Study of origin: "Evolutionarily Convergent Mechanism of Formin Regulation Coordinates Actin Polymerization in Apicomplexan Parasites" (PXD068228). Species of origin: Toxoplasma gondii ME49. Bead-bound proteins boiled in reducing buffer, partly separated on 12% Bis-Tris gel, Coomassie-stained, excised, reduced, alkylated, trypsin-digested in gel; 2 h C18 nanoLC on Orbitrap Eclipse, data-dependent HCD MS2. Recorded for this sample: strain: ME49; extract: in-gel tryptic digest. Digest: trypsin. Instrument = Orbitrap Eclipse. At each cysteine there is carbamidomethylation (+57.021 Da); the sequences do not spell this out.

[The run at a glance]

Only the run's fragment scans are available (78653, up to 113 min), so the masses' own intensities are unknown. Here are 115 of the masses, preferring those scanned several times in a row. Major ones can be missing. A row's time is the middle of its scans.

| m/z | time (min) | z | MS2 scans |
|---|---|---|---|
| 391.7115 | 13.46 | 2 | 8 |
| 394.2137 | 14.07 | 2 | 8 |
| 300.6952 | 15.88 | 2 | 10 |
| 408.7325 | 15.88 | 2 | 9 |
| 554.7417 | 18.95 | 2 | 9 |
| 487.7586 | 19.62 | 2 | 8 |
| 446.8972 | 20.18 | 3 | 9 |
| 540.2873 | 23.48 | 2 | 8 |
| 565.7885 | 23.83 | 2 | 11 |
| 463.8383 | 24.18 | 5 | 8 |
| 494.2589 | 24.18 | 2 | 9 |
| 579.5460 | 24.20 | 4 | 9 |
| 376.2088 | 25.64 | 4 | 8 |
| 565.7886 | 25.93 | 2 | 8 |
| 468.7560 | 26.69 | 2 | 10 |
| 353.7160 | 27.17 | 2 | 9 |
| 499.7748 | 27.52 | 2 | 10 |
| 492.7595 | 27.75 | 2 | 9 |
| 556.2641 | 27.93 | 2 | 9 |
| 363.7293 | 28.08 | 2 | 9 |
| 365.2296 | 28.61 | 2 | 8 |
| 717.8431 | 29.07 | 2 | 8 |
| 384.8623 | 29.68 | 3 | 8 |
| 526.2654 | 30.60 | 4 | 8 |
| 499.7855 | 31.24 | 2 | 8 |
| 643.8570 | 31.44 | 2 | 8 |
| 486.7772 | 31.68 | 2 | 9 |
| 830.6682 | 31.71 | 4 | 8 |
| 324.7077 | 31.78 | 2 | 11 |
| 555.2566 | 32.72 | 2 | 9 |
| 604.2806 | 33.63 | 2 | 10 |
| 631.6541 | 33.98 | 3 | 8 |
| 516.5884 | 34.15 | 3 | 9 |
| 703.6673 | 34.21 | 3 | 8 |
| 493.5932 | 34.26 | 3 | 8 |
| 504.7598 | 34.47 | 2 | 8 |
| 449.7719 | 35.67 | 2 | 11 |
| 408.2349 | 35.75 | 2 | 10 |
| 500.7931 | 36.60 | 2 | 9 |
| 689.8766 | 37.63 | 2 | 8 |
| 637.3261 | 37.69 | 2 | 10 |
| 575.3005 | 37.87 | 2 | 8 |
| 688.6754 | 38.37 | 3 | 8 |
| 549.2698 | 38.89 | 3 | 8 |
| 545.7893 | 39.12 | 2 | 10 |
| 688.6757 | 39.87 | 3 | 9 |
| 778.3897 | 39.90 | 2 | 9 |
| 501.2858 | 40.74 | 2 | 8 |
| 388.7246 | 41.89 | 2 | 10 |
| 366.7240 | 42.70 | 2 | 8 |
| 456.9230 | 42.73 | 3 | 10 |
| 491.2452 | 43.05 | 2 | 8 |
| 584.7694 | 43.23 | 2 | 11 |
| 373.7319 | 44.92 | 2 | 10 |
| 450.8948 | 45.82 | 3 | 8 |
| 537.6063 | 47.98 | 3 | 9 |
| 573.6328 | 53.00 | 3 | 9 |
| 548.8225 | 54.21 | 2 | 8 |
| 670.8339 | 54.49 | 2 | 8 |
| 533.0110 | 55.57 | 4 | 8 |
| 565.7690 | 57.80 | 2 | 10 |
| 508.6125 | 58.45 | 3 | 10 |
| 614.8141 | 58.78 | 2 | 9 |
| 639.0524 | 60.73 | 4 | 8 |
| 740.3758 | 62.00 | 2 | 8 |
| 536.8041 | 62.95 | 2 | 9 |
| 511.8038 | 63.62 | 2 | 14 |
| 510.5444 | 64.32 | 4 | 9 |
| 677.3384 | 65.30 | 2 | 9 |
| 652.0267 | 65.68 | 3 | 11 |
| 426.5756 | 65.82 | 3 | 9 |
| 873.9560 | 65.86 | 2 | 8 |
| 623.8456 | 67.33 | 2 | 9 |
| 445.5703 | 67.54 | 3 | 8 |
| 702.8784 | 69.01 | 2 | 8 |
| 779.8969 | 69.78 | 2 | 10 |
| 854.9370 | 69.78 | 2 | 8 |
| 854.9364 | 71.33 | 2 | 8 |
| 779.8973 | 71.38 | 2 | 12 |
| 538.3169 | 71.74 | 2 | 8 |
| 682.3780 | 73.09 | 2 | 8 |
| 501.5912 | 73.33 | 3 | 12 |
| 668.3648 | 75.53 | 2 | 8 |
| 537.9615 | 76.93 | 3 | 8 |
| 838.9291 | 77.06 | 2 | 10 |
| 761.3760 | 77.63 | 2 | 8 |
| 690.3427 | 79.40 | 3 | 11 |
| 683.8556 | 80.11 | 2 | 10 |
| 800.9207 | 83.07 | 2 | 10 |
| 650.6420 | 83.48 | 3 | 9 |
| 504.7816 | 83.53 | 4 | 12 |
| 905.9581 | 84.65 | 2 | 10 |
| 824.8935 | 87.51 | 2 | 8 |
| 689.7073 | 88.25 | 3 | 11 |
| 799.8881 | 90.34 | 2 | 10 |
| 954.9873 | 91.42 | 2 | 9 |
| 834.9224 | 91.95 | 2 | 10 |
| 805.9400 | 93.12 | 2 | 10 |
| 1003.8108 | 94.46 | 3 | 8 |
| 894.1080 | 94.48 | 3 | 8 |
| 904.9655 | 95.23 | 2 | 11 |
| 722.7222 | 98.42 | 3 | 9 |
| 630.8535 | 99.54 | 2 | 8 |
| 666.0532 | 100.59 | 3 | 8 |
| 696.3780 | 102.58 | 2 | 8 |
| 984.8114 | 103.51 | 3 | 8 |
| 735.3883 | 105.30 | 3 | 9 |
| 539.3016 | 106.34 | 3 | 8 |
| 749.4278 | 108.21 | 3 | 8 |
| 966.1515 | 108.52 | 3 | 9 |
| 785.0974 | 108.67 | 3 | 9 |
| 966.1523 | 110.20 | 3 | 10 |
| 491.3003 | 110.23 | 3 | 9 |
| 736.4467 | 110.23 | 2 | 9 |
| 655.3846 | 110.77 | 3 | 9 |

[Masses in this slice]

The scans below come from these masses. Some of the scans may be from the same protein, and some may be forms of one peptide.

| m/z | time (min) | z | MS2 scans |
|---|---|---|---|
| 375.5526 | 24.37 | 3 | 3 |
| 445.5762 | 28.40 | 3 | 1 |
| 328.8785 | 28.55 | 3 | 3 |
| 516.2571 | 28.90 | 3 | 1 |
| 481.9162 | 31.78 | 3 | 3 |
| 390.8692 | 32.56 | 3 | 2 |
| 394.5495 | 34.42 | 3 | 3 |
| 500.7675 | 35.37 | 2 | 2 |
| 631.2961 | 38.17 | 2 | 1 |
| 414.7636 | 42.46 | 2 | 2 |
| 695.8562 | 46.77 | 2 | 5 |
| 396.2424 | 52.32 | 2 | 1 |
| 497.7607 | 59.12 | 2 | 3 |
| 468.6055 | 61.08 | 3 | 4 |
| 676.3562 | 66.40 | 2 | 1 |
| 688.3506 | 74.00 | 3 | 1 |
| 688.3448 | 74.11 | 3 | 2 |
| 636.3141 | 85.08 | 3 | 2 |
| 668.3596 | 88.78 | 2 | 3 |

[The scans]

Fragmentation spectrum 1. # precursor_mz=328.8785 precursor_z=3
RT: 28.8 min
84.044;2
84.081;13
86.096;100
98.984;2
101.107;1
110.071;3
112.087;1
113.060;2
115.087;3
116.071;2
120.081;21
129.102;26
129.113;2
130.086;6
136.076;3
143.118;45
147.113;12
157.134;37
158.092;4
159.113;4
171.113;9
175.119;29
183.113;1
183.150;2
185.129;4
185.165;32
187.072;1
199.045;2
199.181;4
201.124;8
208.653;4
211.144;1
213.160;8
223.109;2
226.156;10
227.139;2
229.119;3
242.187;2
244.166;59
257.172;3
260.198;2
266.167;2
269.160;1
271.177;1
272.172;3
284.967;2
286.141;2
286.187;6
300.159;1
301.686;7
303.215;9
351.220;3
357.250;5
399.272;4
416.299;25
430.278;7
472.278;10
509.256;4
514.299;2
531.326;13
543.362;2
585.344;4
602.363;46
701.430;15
Assignment: AVLVADIKR
Confidence: very high, 99%
Source protein: Glycerol-3-phosphate-acyltransferase (TGRH88_072770, A0A7J6K375)
Identified fragments: Imm-L/I (86.096) | y5 (602.363) | a2 (143.118) | int(VL-CO) (185.165) | y1 (175.119) | y3 (416.299) | y6 (701.430) | y4 (531.326) | Imm-K-NH3 (84.081) | b2 (171.113) | y2 (303.215) | int(DI-CO) (201.124) | int(VL) (213.160) | y5²⁺ (301.686) | y2-NH3 (286.187) | y3²⁺ (208.653) | y3-NH3 (399.272) | y1-NH3 (158.092) | y6²⁺ (351.220) | int(DI) (229.119) | int(VAD) (286.141) | int(IK) (242.187) | y4²⁺ (266.167) | y4-NH3 (514.299) | Imm-R (129.113) | Imm-K (101.107) | Imm-R-NH3 (112.087) | int(AD) (187.072)

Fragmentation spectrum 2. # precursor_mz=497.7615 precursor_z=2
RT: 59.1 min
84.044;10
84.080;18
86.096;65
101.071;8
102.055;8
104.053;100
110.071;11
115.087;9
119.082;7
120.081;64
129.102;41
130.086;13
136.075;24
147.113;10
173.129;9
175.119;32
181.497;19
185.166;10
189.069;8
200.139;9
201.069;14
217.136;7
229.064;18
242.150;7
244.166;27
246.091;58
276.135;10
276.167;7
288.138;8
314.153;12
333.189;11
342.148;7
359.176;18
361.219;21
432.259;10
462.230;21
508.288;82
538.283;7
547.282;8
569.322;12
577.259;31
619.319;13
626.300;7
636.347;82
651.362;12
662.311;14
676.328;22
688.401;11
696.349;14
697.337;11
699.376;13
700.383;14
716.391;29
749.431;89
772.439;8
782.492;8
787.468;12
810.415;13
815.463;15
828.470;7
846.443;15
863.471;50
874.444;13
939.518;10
Assignment: MNLQFSVR
Confidence: very high, 99%
Source protein: Glycerol-3-phosphate-acyltransferase (TGRH88_072770, A0A7J6K375)
Identified fragments: Imm-M (104.053) | y6 (749.431) | y4 (508.288) | y5 (636.347) | Imm-L/I (86.096) | Imm-F (120.081) | b2 (246.091) | y7 (863.471) | y1 (175.119) | y3 (361.219) | b2-NH3 (229.064) | b3 (359.176) | y7-NH3 (846.443) | y5-NH3 (619.319) | Imm-Q-NH3 (84.044) | int(QF) (276.135) | Imm-Q (101.071) | b3-NH3 (342.148) | int(LQ) (242.150)

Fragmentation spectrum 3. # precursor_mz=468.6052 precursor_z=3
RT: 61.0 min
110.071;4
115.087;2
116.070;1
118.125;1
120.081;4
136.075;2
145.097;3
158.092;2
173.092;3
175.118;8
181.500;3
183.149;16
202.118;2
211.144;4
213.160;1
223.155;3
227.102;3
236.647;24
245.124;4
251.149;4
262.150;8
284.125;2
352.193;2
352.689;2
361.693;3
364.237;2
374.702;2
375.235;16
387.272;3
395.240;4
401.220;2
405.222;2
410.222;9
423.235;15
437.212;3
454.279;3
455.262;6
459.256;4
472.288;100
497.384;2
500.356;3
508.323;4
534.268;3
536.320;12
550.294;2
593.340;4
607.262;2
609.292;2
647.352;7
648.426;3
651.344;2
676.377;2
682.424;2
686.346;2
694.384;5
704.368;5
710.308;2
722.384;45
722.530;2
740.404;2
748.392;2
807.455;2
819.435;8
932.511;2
Assignment: ATIHIGEPIPISR
Confidence: very high, 99%
Source protein: Glycerol-3-phosphate-acyltransferase (TGRH88_072770, A0A7J6K375)
Identified fragments: y4 (472.288) | b7 (722.384) | y4²⁺ (236.647) | int(PI-CO) (183.149) | y3 (375.235) | b4 (423.235) | b5 (536.320) | b8²⁺ (410.222) | y2 (262.150) | b8 (819.435) | y1 (175.118) | y4-NH3 (455.262) | a7 (694.384) | b7-H2O (704.368) | int(PI) (211.144) | b6 (593.340) | Imm-H (110.071) | a5 (508.323) | a4 (395.240) | y2-NH3 (245.124) | int(IH) (251.149) | a2 (145.097) | int(HIGE) (437.212) | y4-H2O (454.279) | b2 (173.092) | int(IH-CO) (223.155) | b7²⁺ (361.693) | int(EP) (227.102) | b8-H2O²⁺ (401.220) | b9 (932.511) | y6 (682.424) | y1-NH3 (158.092) | int(GEP) (284.125) | int(IHI) (364.237) | b4-H2O (405.222) | b7-H2O²⁺ (352.689)

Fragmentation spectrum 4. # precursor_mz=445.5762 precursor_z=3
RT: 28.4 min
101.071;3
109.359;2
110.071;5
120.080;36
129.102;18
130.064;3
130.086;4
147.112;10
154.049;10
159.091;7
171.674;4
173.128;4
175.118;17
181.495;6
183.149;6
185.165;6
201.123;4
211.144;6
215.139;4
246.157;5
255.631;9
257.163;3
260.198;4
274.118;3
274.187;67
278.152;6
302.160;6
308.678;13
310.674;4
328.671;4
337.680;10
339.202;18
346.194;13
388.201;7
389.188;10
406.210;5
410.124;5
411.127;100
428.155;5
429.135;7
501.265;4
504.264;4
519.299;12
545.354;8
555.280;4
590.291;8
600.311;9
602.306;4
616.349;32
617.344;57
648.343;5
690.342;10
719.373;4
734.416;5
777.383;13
Assignment: KKEDFAPLQMK
Confidence: very high, 99%
Source protein: Glycerol-3-phosphate-acyltransferase (TGRH88_072770, A0A7J6K375)
Identified fragments: Imm-F (120.080) | y5 (616.349) | b2²⁺ (129.102) | int(PLQ) (339.202) | y5²⁺ (308.678) | y4 (519.299) | y3-NH3 (389.188) | y1 (147.112) | y3-H2O (388.201) | y2 (278.152) | b5 (648.343) | y3 (406.210) | y1-NH3 (130.086) | b4 (501.265) | b6 (719.373) | Imm-Q (101.071)

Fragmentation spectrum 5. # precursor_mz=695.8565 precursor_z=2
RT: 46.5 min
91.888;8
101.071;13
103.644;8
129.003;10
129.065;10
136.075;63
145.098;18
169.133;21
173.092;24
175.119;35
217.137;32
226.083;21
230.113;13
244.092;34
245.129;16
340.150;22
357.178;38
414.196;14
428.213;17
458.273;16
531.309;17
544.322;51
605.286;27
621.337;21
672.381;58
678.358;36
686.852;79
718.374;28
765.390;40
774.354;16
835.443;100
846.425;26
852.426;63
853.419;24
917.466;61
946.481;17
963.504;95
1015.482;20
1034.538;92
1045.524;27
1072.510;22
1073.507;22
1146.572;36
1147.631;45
Assignment: QDLAQYQGALQR
Confidence: very high, 99%
Source protein: Glycerol-3-phosphate-acyltransferase (TGRH88_072770, A0A7J6K375)
Identified fragments: y7 (835.443) | y8 (963.504) | y9 (1034.538) | parent-H2O²⁺ (686.852) | Imm-Y (136.075) | y6 (672.381) | y5 (544.322) | y10 (1147.631) | b3 (357.178) | y1 (175.119) | b2 (244.092) | b3-NH3 (340.150) | b2-H2O (226.083) | b4 (428.213) | y8-NH3 (946.481) | a1 (101.071) | int(GA) (129.065)

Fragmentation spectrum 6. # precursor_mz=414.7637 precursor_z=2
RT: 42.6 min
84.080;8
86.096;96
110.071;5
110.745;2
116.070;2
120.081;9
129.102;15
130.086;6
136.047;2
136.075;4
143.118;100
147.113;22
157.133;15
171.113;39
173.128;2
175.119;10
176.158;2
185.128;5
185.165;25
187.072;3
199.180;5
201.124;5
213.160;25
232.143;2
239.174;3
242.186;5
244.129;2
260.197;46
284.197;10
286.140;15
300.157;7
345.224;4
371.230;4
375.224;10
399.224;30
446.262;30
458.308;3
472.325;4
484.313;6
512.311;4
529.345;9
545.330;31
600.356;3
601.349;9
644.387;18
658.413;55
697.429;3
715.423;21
Against scan 1, the neutral mass is about 156.10 Da lighter. Shared peaks include scan 1's b2. Moved by the same mass: that scan's y2 to 147.113 (y1 here), y3 to 260.197 (y2 here), y4 to 375.224 (y3 here), y5 to 446.262 (y4 here), y6 to 545.330 (y5 here).
Assignment: AVLVADIK
Confidence: very high, 99%
Source protein: Glycerol-3-phosphate-acyltransferase (TGRH88_072770, A0A7J6K375)
Identified fragments: a2 (143.118) | Imm-L/I (86.096) | y6 (658.413) | y2 (260.197) | b2 (171.113) | y5 (545.330) | y4 (446.262) | int(LVAD) (399.224) | int(VL-CO) (185.165) | int(VL) (213.160) | y1 (147.113) | y1-H2O (129.102) | int(VAD) (286.140) | y3 (375.224) | b3 (284.197) | Imm-K-NH3 (84.080) | int(ADI) (300.157) | y1-NH3 (130.086) | y2-H2O (242.186) | int(AD) (187.072)

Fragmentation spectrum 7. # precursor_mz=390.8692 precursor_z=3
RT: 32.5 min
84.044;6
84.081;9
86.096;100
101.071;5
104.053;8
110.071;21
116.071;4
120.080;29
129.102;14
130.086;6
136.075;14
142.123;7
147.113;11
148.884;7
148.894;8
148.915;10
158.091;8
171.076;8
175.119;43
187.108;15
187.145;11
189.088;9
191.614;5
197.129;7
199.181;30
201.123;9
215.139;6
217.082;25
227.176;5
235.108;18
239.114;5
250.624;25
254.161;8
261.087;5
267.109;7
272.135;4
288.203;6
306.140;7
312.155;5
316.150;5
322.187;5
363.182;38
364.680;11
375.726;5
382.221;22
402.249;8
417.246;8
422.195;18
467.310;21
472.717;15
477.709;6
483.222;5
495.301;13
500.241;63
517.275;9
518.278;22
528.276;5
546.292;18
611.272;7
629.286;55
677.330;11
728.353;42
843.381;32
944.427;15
Assignment: ILTDVEHGMR
Confidence: very high, 99%
Source protein: Glycerol-3-phosphate-acyltransferase (TGRH88_072770, A0A7J6K375)
Identified fragments: Imm-L/I (86.096) | y4 (500.241) | y5 (629.286) | y1 (175.119) | y6 (728.353) | y3 (363.182) | y7 (843.381) | a2 (199.181) | int(TD) (217.082) | y4²⁺ (250.624) | Imm-H (110.071) | y7²⁺ (422.195) | y8 (944.427) | y8²⁺ (472.717) | y6²⁺ (364.680) | int(LT-CO) (187.145) | int(TD-CO) (189.088) | Imm-M (104.053) | y1-NH3 (158.091) | int(LT-H2O) (197.129) | y5-H2O²⁺ (306.140) | int(EH) (267.109) | y5-H2O (611.272) | int(LT) (215.139) | Imm-E-H2O (84.044) | b2 (227.176) | int(TDV) (316.150) | int(EH-CO) (239.114)
Probably co-isolated: RPQIMELER, charge 3, m/z 391.21; its peaks: b2 (254.161) | b3 (382.221) | y3 (417.246) | y4 (546.292) | y5 (677.330)

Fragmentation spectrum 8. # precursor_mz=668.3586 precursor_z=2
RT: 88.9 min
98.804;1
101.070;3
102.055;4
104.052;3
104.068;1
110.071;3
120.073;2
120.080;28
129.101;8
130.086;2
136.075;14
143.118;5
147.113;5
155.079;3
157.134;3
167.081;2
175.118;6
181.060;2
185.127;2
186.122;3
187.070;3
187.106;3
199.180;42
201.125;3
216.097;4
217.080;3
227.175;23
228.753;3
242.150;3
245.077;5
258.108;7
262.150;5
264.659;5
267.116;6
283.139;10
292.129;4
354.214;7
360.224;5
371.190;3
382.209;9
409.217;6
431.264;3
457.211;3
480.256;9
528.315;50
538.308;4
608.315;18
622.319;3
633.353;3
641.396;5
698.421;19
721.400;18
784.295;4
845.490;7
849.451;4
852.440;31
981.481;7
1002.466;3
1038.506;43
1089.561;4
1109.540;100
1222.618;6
Assignment: LLAGEMLQAFSR
Confidence: very high, 99%
Source protein: Glycerol-3-phosphate-acyltransferase (TGRH88_072770, A0A7J6K375)
Identified fragments: y10 (1109.540) | y9 (1038.506) | a2 (199.180) | y7 (852.440) | Imm-F (120.080) | b2 (227.175) | y5 (608.315) | y6 (721.400) | y4 (480.256) | y8 (981.481) | int(AGE) (258.108) | y11 (1222.618) | y1 (175.118) | y3 (409.217) | y2 (262.150) | Imm-E (102.055) | int(LQ) (242.150) | int(LAGE) (371.190) | int(GE) (187.070) | Imm-Q (101.070) | int(LA-CO) (157.134) | Imm-M (104.052) | int(LA) (185.127)
Probably co-isolated: MYQESYLDEFGIPANVK, charge 3, m/z 668.65; its peaks: y1 (147.113) | y3 (360.224) | y4 (431.264) | y5 (528.315) | y6 (641.396) | y7 (698.421) | y8 (845.490) | y10 (1089.561)

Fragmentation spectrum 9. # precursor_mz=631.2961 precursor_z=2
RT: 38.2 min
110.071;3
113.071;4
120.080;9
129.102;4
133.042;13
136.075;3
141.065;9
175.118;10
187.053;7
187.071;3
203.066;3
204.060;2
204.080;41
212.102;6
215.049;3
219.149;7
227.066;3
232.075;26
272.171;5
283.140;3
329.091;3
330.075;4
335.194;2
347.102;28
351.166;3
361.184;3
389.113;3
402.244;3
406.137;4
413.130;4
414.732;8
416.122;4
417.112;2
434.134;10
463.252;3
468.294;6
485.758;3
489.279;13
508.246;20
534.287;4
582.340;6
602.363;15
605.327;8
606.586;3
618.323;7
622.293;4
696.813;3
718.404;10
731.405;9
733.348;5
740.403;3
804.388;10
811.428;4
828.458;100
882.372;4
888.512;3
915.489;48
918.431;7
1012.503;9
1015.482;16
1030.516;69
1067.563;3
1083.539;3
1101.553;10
Assignment: CADSPELSNLR
Confidence: very high, 99%
Source protein: Glycerol-3-phosphate-acyltransferase (TGRH88_072770, A0A7J6K375)
Identified fragments: y7 (828.458) | y9 (1030.516) | y8 (915.489) | a2 (204.080) | b3 (347.102) | b2 (232.075) | y5 (602.363) | a1 (133.042) | y4 (489.279) | y10 (1101.553) | b4 (434.134) | y1 (175.118) | y6 (731.405) | y9-H2O (1012.503) | y7²⁺ (414.732) | parent-H2O²⁺ (622.293) | a4 (406.137) | y7-NH3 (811.428) | b4-H2O (416.122) | int(DS) (203.066) | y10-H2O (1083.539) | int(AD) (187.071) | y3 (402.244) | b3-H2O (329.091)

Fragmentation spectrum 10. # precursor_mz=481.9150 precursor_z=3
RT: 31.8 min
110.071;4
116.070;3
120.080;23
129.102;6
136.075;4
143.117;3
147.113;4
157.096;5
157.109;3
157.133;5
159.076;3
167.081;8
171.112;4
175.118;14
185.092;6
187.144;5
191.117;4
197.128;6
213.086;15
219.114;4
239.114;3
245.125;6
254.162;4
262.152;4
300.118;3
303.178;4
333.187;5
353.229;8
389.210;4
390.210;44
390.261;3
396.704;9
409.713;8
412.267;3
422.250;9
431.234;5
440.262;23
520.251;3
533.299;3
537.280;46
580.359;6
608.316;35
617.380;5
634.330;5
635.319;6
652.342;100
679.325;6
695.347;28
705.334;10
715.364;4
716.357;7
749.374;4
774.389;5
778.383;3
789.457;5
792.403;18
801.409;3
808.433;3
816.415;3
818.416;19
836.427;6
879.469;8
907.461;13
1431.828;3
Assignment: RPVSPDPSAFGASR
Confidence: very high, 99%
Source protein: Glycerol-3-phosphate-acyltransferase (TGRH88_072770, A0A7J6K375)
Identified fragments: b6 (652.342) | y5 (537.280) | y4 (390.210) | y6 (608.316) | y7 (695.347) | Imm-F (120.080) | b4 (440.262) | b8-H2O (818.416) | y8 (792.403) | int(PD) (213.086) | y1 (175.118) | b9 (907.461) | b4-H2O (422.250) | y8²⁺ (396.704) | int(SP-H2O) (167.081) | b8-H2O²⁺ (409.713) | b3 (353.229) | a9 (879.469) | b8 (836.427) | b13²⁺ (635.319) | int(SP) (185.092) | int(PV) (197.128) | y2-NH3 (245.125) | y8-H2O (774.389) | y3 (333.187) | int(SP-CO) (157.096) | b6-H2O (634.330) | b2 (254.162) | int(AF) (219.114) | y2 (262.152) | int(AF-CO) (191.117) | int(SPD) (300.118) | int(SA) (159.076) | a8 (808.433) | y1-H2O (157.109) | y5-NH3 (520.251) | a4 (412.267)

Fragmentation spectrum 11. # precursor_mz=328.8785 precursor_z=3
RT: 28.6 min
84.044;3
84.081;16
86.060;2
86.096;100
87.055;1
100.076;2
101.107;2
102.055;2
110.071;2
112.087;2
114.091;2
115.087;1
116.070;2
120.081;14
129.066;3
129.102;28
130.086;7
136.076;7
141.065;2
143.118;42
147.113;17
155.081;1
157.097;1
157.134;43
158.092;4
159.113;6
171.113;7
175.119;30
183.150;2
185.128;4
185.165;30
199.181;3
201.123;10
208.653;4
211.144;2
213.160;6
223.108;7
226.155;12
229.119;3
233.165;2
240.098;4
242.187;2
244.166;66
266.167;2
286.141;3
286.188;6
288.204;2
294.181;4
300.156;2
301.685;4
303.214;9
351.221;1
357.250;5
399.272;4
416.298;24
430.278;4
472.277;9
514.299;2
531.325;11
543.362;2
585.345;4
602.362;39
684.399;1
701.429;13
The same precursor as scan 1 and at about the same time. The peaks in common include scan 1's y3, y3²⁺, y4, y4²⁺, y5, y5²⁺, y6 and y6²⁺.
Assignment: AVLVADIKR
Confidence: very high, 99%
Source protein: Glycerol-3-phosphate-acyltransferase (TGRH88_072770, A0A7J6K375)
Identified fragments: Imm-L/I (86.096) | a2 (143.118) | y5 (602.362) | int(VL-CO) (185.165) | y1 (175.119) | y3 (416.298) | Imm-K-NH3 (84.081) | y6 (701.429) | y4 (531.325) | int(DI-CO) (201.123) | y2 (303.214) | b2 (171.113) | int(VL) (213.160) | y2-NH3 (286.188) | y5²⁺ (301.685) | y1-NH3 (158.092) | y3²⁺ (208.653) | y3-NH3 (399.272) | int(DI) (229.119) | int(VAD) (286.141) | Imm-K (101.107) | y4-NH3 (514.299) | y4²⁺ (266.167) | int(ADI) (300.156) | Imm-R-NH3 (112.087) | int(IK) (242.187) | y6²⁺ (351.221) | y6-NH3 (684.399)

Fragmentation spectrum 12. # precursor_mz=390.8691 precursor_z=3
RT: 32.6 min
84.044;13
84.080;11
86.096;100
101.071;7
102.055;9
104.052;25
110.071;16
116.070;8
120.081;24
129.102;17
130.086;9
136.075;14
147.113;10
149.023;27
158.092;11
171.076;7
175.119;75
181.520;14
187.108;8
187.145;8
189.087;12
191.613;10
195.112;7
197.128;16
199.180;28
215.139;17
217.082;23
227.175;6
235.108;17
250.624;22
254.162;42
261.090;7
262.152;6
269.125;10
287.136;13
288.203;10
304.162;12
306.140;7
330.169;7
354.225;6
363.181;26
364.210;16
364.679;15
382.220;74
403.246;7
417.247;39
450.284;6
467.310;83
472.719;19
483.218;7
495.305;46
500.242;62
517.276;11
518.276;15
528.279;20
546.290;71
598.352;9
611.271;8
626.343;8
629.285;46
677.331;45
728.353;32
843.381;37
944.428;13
The same precursor as scan 7 and at about the same time. The peaks in common include scan 7's y4, y4²⁺, y5, y6, y6²⁺, y7, y8 and y8²⁺.
Assignment: ILTDVEHGMR
Confidence: very high, 99%
Source protein: Glycerol-3-phosphate-acyltransferase (TGRH88_072770, A0A7J6K375)
Identified fragments: Imm-L/I (86.096) | y1 (175.119) | y4 (500.242) | y5 (629.285) | y7 (843.381) | y6 (728.353) | a2 (199.180) | y3 (363.181) | Imm-M (104.052) | y4²⁺ (250.624) | y8²⁺ (472.719) | Imm-H (110.071) | y6²⁺ (364.679) | y8 (944.428) | Imm-E-H2O (84.044) | y1-NH3 (158.092) | Imm-E (102.055) | y5-H2O (611.271) | int(LTD) (330.169) | y5-H2O²⁺ (306.140) | y4-NH3 (483.218) | b2 (227.175)
Probably co-isolated: RPQIMELER, charge 3, m/z 391.21; its peaks: b2 (254.162) | y2 (304.162) | b3 (382.220) | y3 (417.247) | b4 (495.305) | y4 (546.290) | b5 (626.343) | y5 (677.331)

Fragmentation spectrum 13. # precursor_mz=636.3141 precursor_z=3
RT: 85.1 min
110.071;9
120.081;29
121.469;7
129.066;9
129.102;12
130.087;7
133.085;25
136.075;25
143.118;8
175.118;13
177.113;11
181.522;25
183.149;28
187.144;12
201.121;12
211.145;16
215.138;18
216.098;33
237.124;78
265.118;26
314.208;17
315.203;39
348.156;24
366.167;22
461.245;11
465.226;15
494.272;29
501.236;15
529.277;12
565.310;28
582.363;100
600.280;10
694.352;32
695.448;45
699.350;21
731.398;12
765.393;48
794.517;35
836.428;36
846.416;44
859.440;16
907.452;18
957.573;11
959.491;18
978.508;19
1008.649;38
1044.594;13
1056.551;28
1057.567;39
Assignment: TNVGETAANAAAAAEAFATR
Confidence: very high, 99%
Source protein: Glycerol-3-phosphate-acyltransferase (TGRH88_072770, A0A7J6K375)
Identified fragments: y7 (765.393) | y18²⁺ (846.416) | y8 (836.428) | b2 (216.098) | y6 (694.352) | Imm-F (120.081) | y4 (494.272) | y5 (565.310) | int(EAF) (348.156) | y10 (978.508) | y9 (907.452) | b5 (501.236) | y1 (175.118)
Probably co-isolated: TYTLVIPGLPAK, charge 2, m/z 636.88; its peaks: b2 (265.118) | y3 (315.203) | b3 (366.167) | y6 (582.363) | y7 (695.448) | y8 (794.517) | y10 (1008.649)

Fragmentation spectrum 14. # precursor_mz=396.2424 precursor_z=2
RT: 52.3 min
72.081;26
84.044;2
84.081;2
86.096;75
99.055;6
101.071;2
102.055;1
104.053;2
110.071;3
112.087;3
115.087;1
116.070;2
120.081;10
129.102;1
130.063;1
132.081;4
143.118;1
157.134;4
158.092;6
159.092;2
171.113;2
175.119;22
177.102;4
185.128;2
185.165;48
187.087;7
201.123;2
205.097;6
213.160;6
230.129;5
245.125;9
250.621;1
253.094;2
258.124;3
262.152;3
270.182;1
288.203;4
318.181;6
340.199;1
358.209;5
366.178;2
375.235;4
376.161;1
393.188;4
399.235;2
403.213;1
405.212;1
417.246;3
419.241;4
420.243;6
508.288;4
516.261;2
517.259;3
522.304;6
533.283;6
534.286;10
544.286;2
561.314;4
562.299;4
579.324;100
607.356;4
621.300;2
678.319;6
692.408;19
Assignment: VIGFLSR
Confidence: very high, 99%
Source protein: Glycerol-3-phosphate-acyltransferase (TGRH88_072770, A0A7J6K375)
Identified fragments: y5 (579.324) | Imm-L/I (86.096) | a2 (185.165) | Imm-V (72.081) | y1 (175.119) | y6 (692.408) | Imm-F (120.081) | y2-NH3 (245.125) | y1-NH3 (158.092) | int(IGF) (318.181) | y4 (522.304) | b2 (213.160) | int(GF) (205.097) | y3-NH3 (358.209) | y3 (375.235) | y5-H2O (561.314) | int(GF-CO) (177.102) | y5-NH3 (562.299) | y2 (262.152) | b4 (417.246) | Imm-R-NH3 (112.087) | b4-H2O (399.235) | int(LS) (201.123) | int(IG) (171.113) | int(GFLS) (405.212) | int(IG-CO) (143.118) | b3 (270.182)

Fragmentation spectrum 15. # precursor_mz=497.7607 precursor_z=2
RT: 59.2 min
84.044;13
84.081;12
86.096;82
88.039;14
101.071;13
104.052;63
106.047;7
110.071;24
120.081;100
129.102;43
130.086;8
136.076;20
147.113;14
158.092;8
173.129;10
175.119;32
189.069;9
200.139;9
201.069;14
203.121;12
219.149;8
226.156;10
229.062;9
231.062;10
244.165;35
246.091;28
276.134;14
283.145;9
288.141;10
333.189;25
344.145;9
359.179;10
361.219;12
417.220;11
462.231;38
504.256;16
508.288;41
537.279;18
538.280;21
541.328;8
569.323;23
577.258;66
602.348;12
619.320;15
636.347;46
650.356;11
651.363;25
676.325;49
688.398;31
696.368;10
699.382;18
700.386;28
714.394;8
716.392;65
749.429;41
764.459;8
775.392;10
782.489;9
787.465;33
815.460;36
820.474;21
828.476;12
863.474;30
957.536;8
Same precursor as scan 2 and at about the same time. Recurring here: that scan's b2, y1, y3, y4, y5, y6 and y7.
Assignment: MNLQFSVR
Confidence: very high, 99%
Source protein: Glycerol-3-phosphate-acyltransferase (TGRH88_072770, A0A7J6K375)
Identified fragments: Imm-F (120.081) | Imm-L/I (86.096) | Imm-M (104.052) | y5 (636.347) | y6 (749.429) | y4 (508.288) | int(QFSV) (462.231) | y1 (175.119) | y7 (863.474) | b2 (246.091) | y5-NH3 (619.320) | Imm-Q (101.071) | Imm-Q-NH3 (84.044) | y3 (361.219) | b2-NH3 (229.062) | y1-NH3 (158.092)

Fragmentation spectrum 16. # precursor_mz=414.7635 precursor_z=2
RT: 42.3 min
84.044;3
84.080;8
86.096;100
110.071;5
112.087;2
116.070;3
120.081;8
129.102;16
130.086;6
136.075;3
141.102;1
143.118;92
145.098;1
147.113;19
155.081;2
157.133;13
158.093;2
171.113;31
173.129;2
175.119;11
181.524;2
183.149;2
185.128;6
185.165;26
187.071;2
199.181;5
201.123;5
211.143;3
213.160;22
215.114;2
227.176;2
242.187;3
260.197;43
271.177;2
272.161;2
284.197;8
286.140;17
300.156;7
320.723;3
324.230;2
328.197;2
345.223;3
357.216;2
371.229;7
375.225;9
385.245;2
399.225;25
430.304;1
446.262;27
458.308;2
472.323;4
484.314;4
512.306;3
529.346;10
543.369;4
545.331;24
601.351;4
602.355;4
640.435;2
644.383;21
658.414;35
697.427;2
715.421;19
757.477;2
Same precursor as scan 6 and at about the same time. The peaks in common include that scan's b2, b3, y1, y2, y3, y4, y5 and y6.
Assignment: AVLVADIK
Confidence: very high, 99%
Source protein: Glycerol-3-phosphate-acyltransferase (TGRH88_072770, A0A7J6K375)
Identified fragments: Imm-L/I (86.096) | a2 (143.118) | y2 (260.197) | y6 (658.414) | b2 (171.113) | y4 (446.262) | int(VL-CO) (185.165) | int(LVAD) (399.225) | y5 (545.331) | int(VL) (213.160) | y1 (147.113) | int(VAD) (286.140) | y1-H2O (129.102) | y3 (375.225) | Imm-K-NH3 (84.080) | b3 (284.197) | int(ADI) (300.156) | y1-NH3 (130.086) | y2-H2O (242.187) | y3-H2O (357.216) | y7 (757.477) | int(AD) (187.071)

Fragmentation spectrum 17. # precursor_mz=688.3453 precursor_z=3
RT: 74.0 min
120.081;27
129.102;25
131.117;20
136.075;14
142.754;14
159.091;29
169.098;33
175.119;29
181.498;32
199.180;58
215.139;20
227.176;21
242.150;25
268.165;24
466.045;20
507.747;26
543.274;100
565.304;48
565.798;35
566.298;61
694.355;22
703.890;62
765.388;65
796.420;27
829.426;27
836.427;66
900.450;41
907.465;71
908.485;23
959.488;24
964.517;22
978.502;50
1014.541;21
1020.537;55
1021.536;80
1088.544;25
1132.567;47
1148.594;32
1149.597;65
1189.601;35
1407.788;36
Against scan 13, the neutral mass is about 156.09 Da heavier. The peaks in common include scan 13's y1, y5, y6, y7, y8, y9 and y10.
Assignment: RTNVGETAANAAAAAEAFATR
Confidence: very high, 99%
Source protein: Glycerol-3-phosphate-acyltransferase (TGRH88_072770, A0A7J6K375)
Identified fragments: b11²⁺ (543.274) | y9 (907.465) | y8 (836.427) | y7 (765.388) | y10 (978.502) | y5 (565.304) | b9 (900.450) | y1 (175.119) | b8 (829.426) | Imm-F (120.081) | b10²⁺ (507.747) | y6 (694.355)

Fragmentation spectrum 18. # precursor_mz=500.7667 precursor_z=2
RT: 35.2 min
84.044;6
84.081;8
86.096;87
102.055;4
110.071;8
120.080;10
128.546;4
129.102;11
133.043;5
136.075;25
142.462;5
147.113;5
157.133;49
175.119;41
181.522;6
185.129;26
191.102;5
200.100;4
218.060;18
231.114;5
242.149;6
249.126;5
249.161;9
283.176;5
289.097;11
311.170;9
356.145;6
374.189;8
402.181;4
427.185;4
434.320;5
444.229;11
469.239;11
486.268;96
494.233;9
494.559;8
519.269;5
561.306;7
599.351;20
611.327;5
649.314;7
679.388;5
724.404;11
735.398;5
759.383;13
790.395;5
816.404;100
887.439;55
Assignment: LAGCIPVDR
Confidence: very high, 99%
Source protein: Glycerol-3-phosphate-acyltransferase (TGRH88_072770, A0A7J6K375)
Identified fragments: y7 (816.404) | y4 (486.268) | Imm-L/I (86.096) | y8 (887.439) | a2 (157.133) | y1 (175.119) | b2 (185.129) | y5 (599.351) | int(GC) (218.060) | y6 (759.383) | y4-NH3 (469.239) | y8²⁺ (444.229) | int(AGC) (289.097) | b3 (242.149) | Imm-C(cam) (133.043) | b4 (402.181)

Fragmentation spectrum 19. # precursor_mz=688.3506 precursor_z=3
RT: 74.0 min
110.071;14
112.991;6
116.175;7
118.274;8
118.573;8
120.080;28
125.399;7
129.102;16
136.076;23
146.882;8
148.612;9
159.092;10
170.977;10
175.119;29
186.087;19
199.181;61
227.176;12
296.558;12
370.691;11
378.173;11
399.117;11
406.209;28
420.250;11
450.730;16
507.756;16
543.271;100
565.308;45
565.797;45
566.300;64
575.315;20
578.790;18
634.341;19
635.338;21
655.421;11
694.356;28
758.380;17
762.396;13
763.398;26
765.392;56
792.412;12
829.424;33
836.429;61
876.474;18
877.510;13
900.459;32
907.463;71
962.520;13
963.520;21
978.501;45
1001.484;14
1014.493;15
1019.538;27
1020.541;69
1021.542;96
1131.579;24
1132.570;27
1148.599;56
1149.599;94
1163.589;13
The same precursor as scan 17 and at about the same time. The peaks in common include that scan's b11²⁺, y1, y5, y6, y7, y8, y9 and y10.
Assignment: RTNVGETAANAAAAAEAFATR
Confidence: very high, 99%
Source protein: Glycerol-3-phosphate-acyltransferase (TGRH88_072770, A0A7J6K375)
Identified fragments: b11²⁺ (543.271) | y9 (907.463) | y8 (836.429) | y7 (765.392) | y5 (565.308) | y10 (978.501) | b8 (829.424) | b9 (900.459) | y1 (175.119) | y6 (694.356) | Imm-F (120.080) | b8-H2O²⁺ (406.209) | int(AN) (186.087) | b12²⁺ (578.790) | b7 (758.380) | b10²⁺ (507.756) | b9²⁺ (450.730) | b10 (1014.493) | y12 (1163.589) | b7-H2O²⁺ (370.691)

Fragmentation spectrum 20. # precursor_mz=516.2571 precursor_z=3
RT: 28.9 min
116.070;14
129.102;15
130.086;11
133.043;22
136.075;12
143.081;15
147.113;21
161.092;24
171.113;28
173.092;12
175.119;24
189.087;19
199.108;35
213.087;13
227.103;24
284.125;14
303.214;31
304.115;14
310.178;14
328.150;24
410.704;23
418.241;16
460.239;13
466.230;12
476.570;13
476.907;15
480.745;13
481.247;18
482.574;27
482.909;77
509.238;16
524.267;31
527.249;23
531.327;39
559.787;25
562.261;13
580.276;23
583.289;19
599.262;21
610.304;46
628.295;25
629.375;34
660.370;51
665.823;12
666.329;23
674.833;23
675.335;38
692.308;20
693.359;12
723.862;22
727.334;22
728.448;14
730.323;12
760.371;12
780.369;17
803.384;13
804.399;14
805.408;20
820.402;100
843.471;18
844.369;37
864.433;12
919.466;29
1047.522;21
Assignment: TPETAGAVCELDRK
Confidence: very high, 99%
Source protein: Glycerol-3-phosphate-acyltransferase (TGRH88_072770, A0A7J6K375)
Identified fragments: y6 (820.402) | y5 (660.370) | y11²⁺ (610.304) | y4 (531.327) | b2 (199.108) | y2 (303.214) | y9²⁺ (524.267) | y7 (919.466) | a2 (171.113) | y13³⁺ (482.574) | y10²⁺ (559.787) | b7 (628.295) | b3 (328.150) | int(PE) (227.103) | y6²⁺ (410.704) | int(PETAGA) (527.249) | y12-NH3²⁺ (666.329) | y12²⁺ (674.833) | Imm-C(cam) (133.043) | y9 (1047.522) | y1 (147.113) | b13-NH3²⁺ (692.308) | y3 (418.241) | y1-H2O (129.102) | y7²⁺ (460.239) | y6-NH3 (803.384) | int(TA) (173.092) | y12-H2O²⁺ (665.823) | y1-NH3 (130.086)

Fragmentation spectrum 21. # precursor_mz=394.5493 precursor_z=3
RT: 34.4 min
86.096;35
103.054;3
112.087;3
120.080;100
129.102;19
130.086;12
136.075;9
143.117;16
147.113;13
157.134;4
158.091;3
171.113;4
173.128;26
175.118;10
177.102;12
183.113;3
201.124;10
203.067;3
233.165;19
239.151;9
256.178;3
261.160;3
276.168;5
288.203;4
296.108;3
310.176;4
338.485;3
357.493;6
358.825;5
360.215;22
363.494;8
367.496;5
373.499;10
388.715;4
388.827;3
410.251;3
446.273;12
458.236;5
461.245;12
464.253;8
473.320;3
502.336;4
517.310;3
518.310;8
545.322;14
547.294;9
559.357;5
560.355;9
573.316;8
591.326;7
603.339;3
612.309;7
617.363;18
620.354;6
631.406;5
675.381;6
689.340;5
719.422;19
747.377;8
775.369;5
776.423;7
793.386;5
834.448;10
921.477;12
Assignment: FLSDVRPGYK
Confidence: very high, 99%
Source protein: Glycerol-3-phosphate-acyltransferase (TGRH88_072770, A0A7J6K375)
Identified fragments: Imm-F (120.080) | Imm-L/I (86.096) | int(LS-CO) (173.128) | y6²⁺ (360.215) | y6 (719.422) | a2 (233.165) | y1-H2O (129.102) | y1 (147.113) | y1-NH3 (130.086) | y8²⁺ (461.245) | y8 (921.477) | int(LS) (201.124) | y7 (834.448) | Imm-Y (136.075) | y4 (464.253) | y5 (620.354) | int(SDVR) (458.236) | y2 (310.176) | int(VR) (256.178) | int(VRPG) (410.251) | int(LS-H2O) (183.113) | Imm-R-NH3 (112.087) | int(SD) (203.067) | b2 (261.160)

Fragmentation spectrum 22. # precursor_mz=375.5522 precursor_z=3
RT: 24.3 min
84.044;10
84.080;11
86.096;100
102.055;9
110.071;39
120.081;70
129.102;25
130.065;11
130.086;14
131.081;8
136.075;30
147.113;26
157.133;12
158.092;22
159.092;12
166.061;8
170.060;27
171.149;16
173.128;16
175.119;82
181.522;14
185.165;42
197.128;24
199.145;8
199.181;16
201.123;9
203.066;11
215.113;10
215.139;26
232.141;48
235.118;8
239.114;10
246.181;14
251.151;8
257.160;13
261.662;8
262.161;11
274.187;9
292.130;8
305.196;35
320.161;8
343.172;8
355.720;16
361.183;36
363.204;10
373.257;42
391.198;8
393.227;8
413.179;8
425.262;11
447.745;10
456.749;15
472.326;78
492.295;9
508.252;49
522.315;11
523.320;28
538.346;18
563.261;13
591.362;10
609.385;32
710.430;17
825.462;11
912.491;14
Assignment: VLSDTHVVVR
Confidence: very high, 99%
Source protein: Glycerol-3-phosphate-acyltransferase (TGRH88_072770, A0A7J6K375)
Identified fragments: Imm-L/I (86.096) | y1 (175.119) | y4 (472.326) | y3 (373.257) | a2 (185.165) | Imm-H (110.071) | y5²⁺ (305.196) | y5 (609.385) | y1-NH3 (158.092) | y6 (710.430) | int(VV-CO) (171.149) | int(LS-CO) (173.128) | y6²⁺ (355.720) | y8²⁺ (456.749) | y8 (912.491) | y2-NH3 (257.160) | y7 (825.462) | int(SD) (203.066) | y8-H2O²⁺ (447.745) | int(TH) (239.114) | y2 (274.187) | int(LS) (201.123) | int(VV) (199.145)

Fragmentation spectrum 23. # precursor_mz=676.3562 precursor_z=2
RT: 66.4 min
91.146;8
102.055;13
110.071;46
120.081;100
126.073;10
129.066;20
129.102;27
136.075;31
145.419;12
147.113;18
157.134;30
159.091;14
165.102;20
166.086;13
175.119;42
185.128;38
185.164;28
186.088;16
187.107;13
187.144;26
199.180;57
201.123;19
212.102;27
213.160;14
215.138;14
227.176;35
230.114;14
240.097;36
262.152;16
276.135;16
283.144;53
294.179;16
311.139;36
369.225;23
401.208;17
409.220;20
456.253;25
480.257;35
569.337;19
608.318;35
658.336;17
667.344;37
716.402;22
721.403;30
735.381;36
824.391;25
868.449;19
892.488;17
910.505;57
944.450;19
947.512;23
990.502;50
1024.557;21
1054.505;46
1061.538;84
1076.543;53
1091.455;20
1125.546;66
Against scan 8, this peptide measures about 16.00 Da heavier. Recurring here: that scan's b2, y1, y2, y3, y4, y5 and y6. Shifted by that mass: scan 8's y7 to 868.449, y9 to 1054.505, y10 to 1125.546.
Assignment: LLAGEM[+15.9949]LQAFSR
Confidence: very high, 99%
Source protein: Glycerol-3-phosphate-acyltransferase (TGRH88_072770, A0A7J6K375)
Identified fragments: Imm-F (120.081) | y10-CH4SO (1061.538) | y10 (1125.546) | a2 (199.180) | y9-CH4SO (990.502) | y9 (1054.505) | y1 (175.119) | parent-H2O²⁺ (667.344) | b2 (227.176) | y4 (480.257) | y5 (608.318) | y6 (721.403) | y3 (409.220) | y7 (868.449) | y2 (262.152) | Imm-E (102.055)

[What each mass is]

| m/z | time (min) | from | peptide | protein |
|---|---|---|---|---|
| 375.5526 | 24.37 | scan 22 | VLSDTHVVVR | Glycerol-3-phosphate-acyltransferase (A0A7J6K375) |
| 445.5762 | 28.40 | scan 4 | KKEDFAPLQMK | Glycerol-3-phosphate-acyltransferase (A0A7J6K375) |
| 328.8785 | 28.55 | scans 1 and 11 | AVLVADIKR | Glycerol-3-phosphate-acyltransferase (A0A7J6K375) |
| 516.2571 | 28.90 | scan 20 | TPETAGAVCELDRK | Glycerol-3-phosphate-acyltransferase (A0A7J6K375) |
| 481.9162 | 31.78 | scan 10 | RPVSPDPSAFGASR | Glycerol-3-phosphate-acyltransferase (A0A7J6K375) |
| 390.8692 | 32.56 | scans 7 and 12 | ILTDVEHGMR | Glycerol-3-phosphate-acyltransferase (A0A7J6K375) |
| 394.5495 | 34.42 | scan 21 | FLSDVRPGYK | Glycerol-3-phosphate-acyltransferase (A0A7J6K375) |
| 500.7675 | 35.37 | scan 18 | LAGCIPVDR | Glycerol-3-phosphate-acyltransferase (A0A7J6K375) |
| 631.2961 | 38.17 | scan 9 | CADSPELSNLR | Glycerol-3-phosphate-acyltransferase (A0A7J6K375) |
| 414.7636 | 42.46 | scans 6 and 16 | AVLVADIK | Glycerol-3-phosphate-acyltransferase (A0A7J6K375) |
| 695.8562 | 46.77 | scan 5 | QDLAQYQGALQR | Glycerol-3-phosphate-acyltransferase (A0A7J6K375) |
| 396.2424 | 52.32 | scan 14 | VIGFLSR | Glycerol-3-phosphate-acyltransferase (A0A7J6K375) |
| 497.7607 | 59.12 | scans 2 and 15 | MNLQFSVR | Glycerol-3-phosphate-acyltransferase (A0A7J6K375) |
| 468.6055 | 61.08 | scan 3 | ATIHIGEPIPISR | Glycerol-3-phosphate-acyltransferase (A0A7J6K375) |
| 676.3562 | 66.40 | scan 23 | LLAGEM[+15.9949]LQAFSR | Glycerol-3-phosphate-acyltransferase (A0A7J6K375) |
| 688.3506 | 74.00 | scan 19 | RTNVGETAANAAAAAEAFATR | Glycerol-3-phosphate-acyltransferase (A0A7J6K375) |
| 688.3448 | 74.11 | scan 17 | RTNVGETAANAAAAAEAFATR | Glycerol-3-phosphate-acyltransferase (A0A7J6K375) |
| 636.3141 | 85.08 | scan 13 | TNVGETAANAAAAAEAFATR | Glycerol-3-phosphate-acyltransferase (A0A7J6K375) |
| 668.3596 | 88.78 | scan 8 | LLAGEMLQAFSR | Glycerol-3-phosphate-acyltransferase (A0A7J6K375) |

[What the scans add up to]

- Scans 1, 2, 3, 4, 5, 6, 7, 8, 9, 10, 11, 12, 13, 14, 15, 16, 17, 18, 19, 20, 21, 22 and 23: 17 peptides of Glycerol-3-phosphate-acyltransferase (TGRH88_072770, A0A7J6K375). These scans cover residues 71-86, 248-259, 298-307, 320-329, 353-366, 422-442, 493-506, 663-675, 692-701, 749-771, 938-945, 970-978 and 982-992 of its 1002 residues.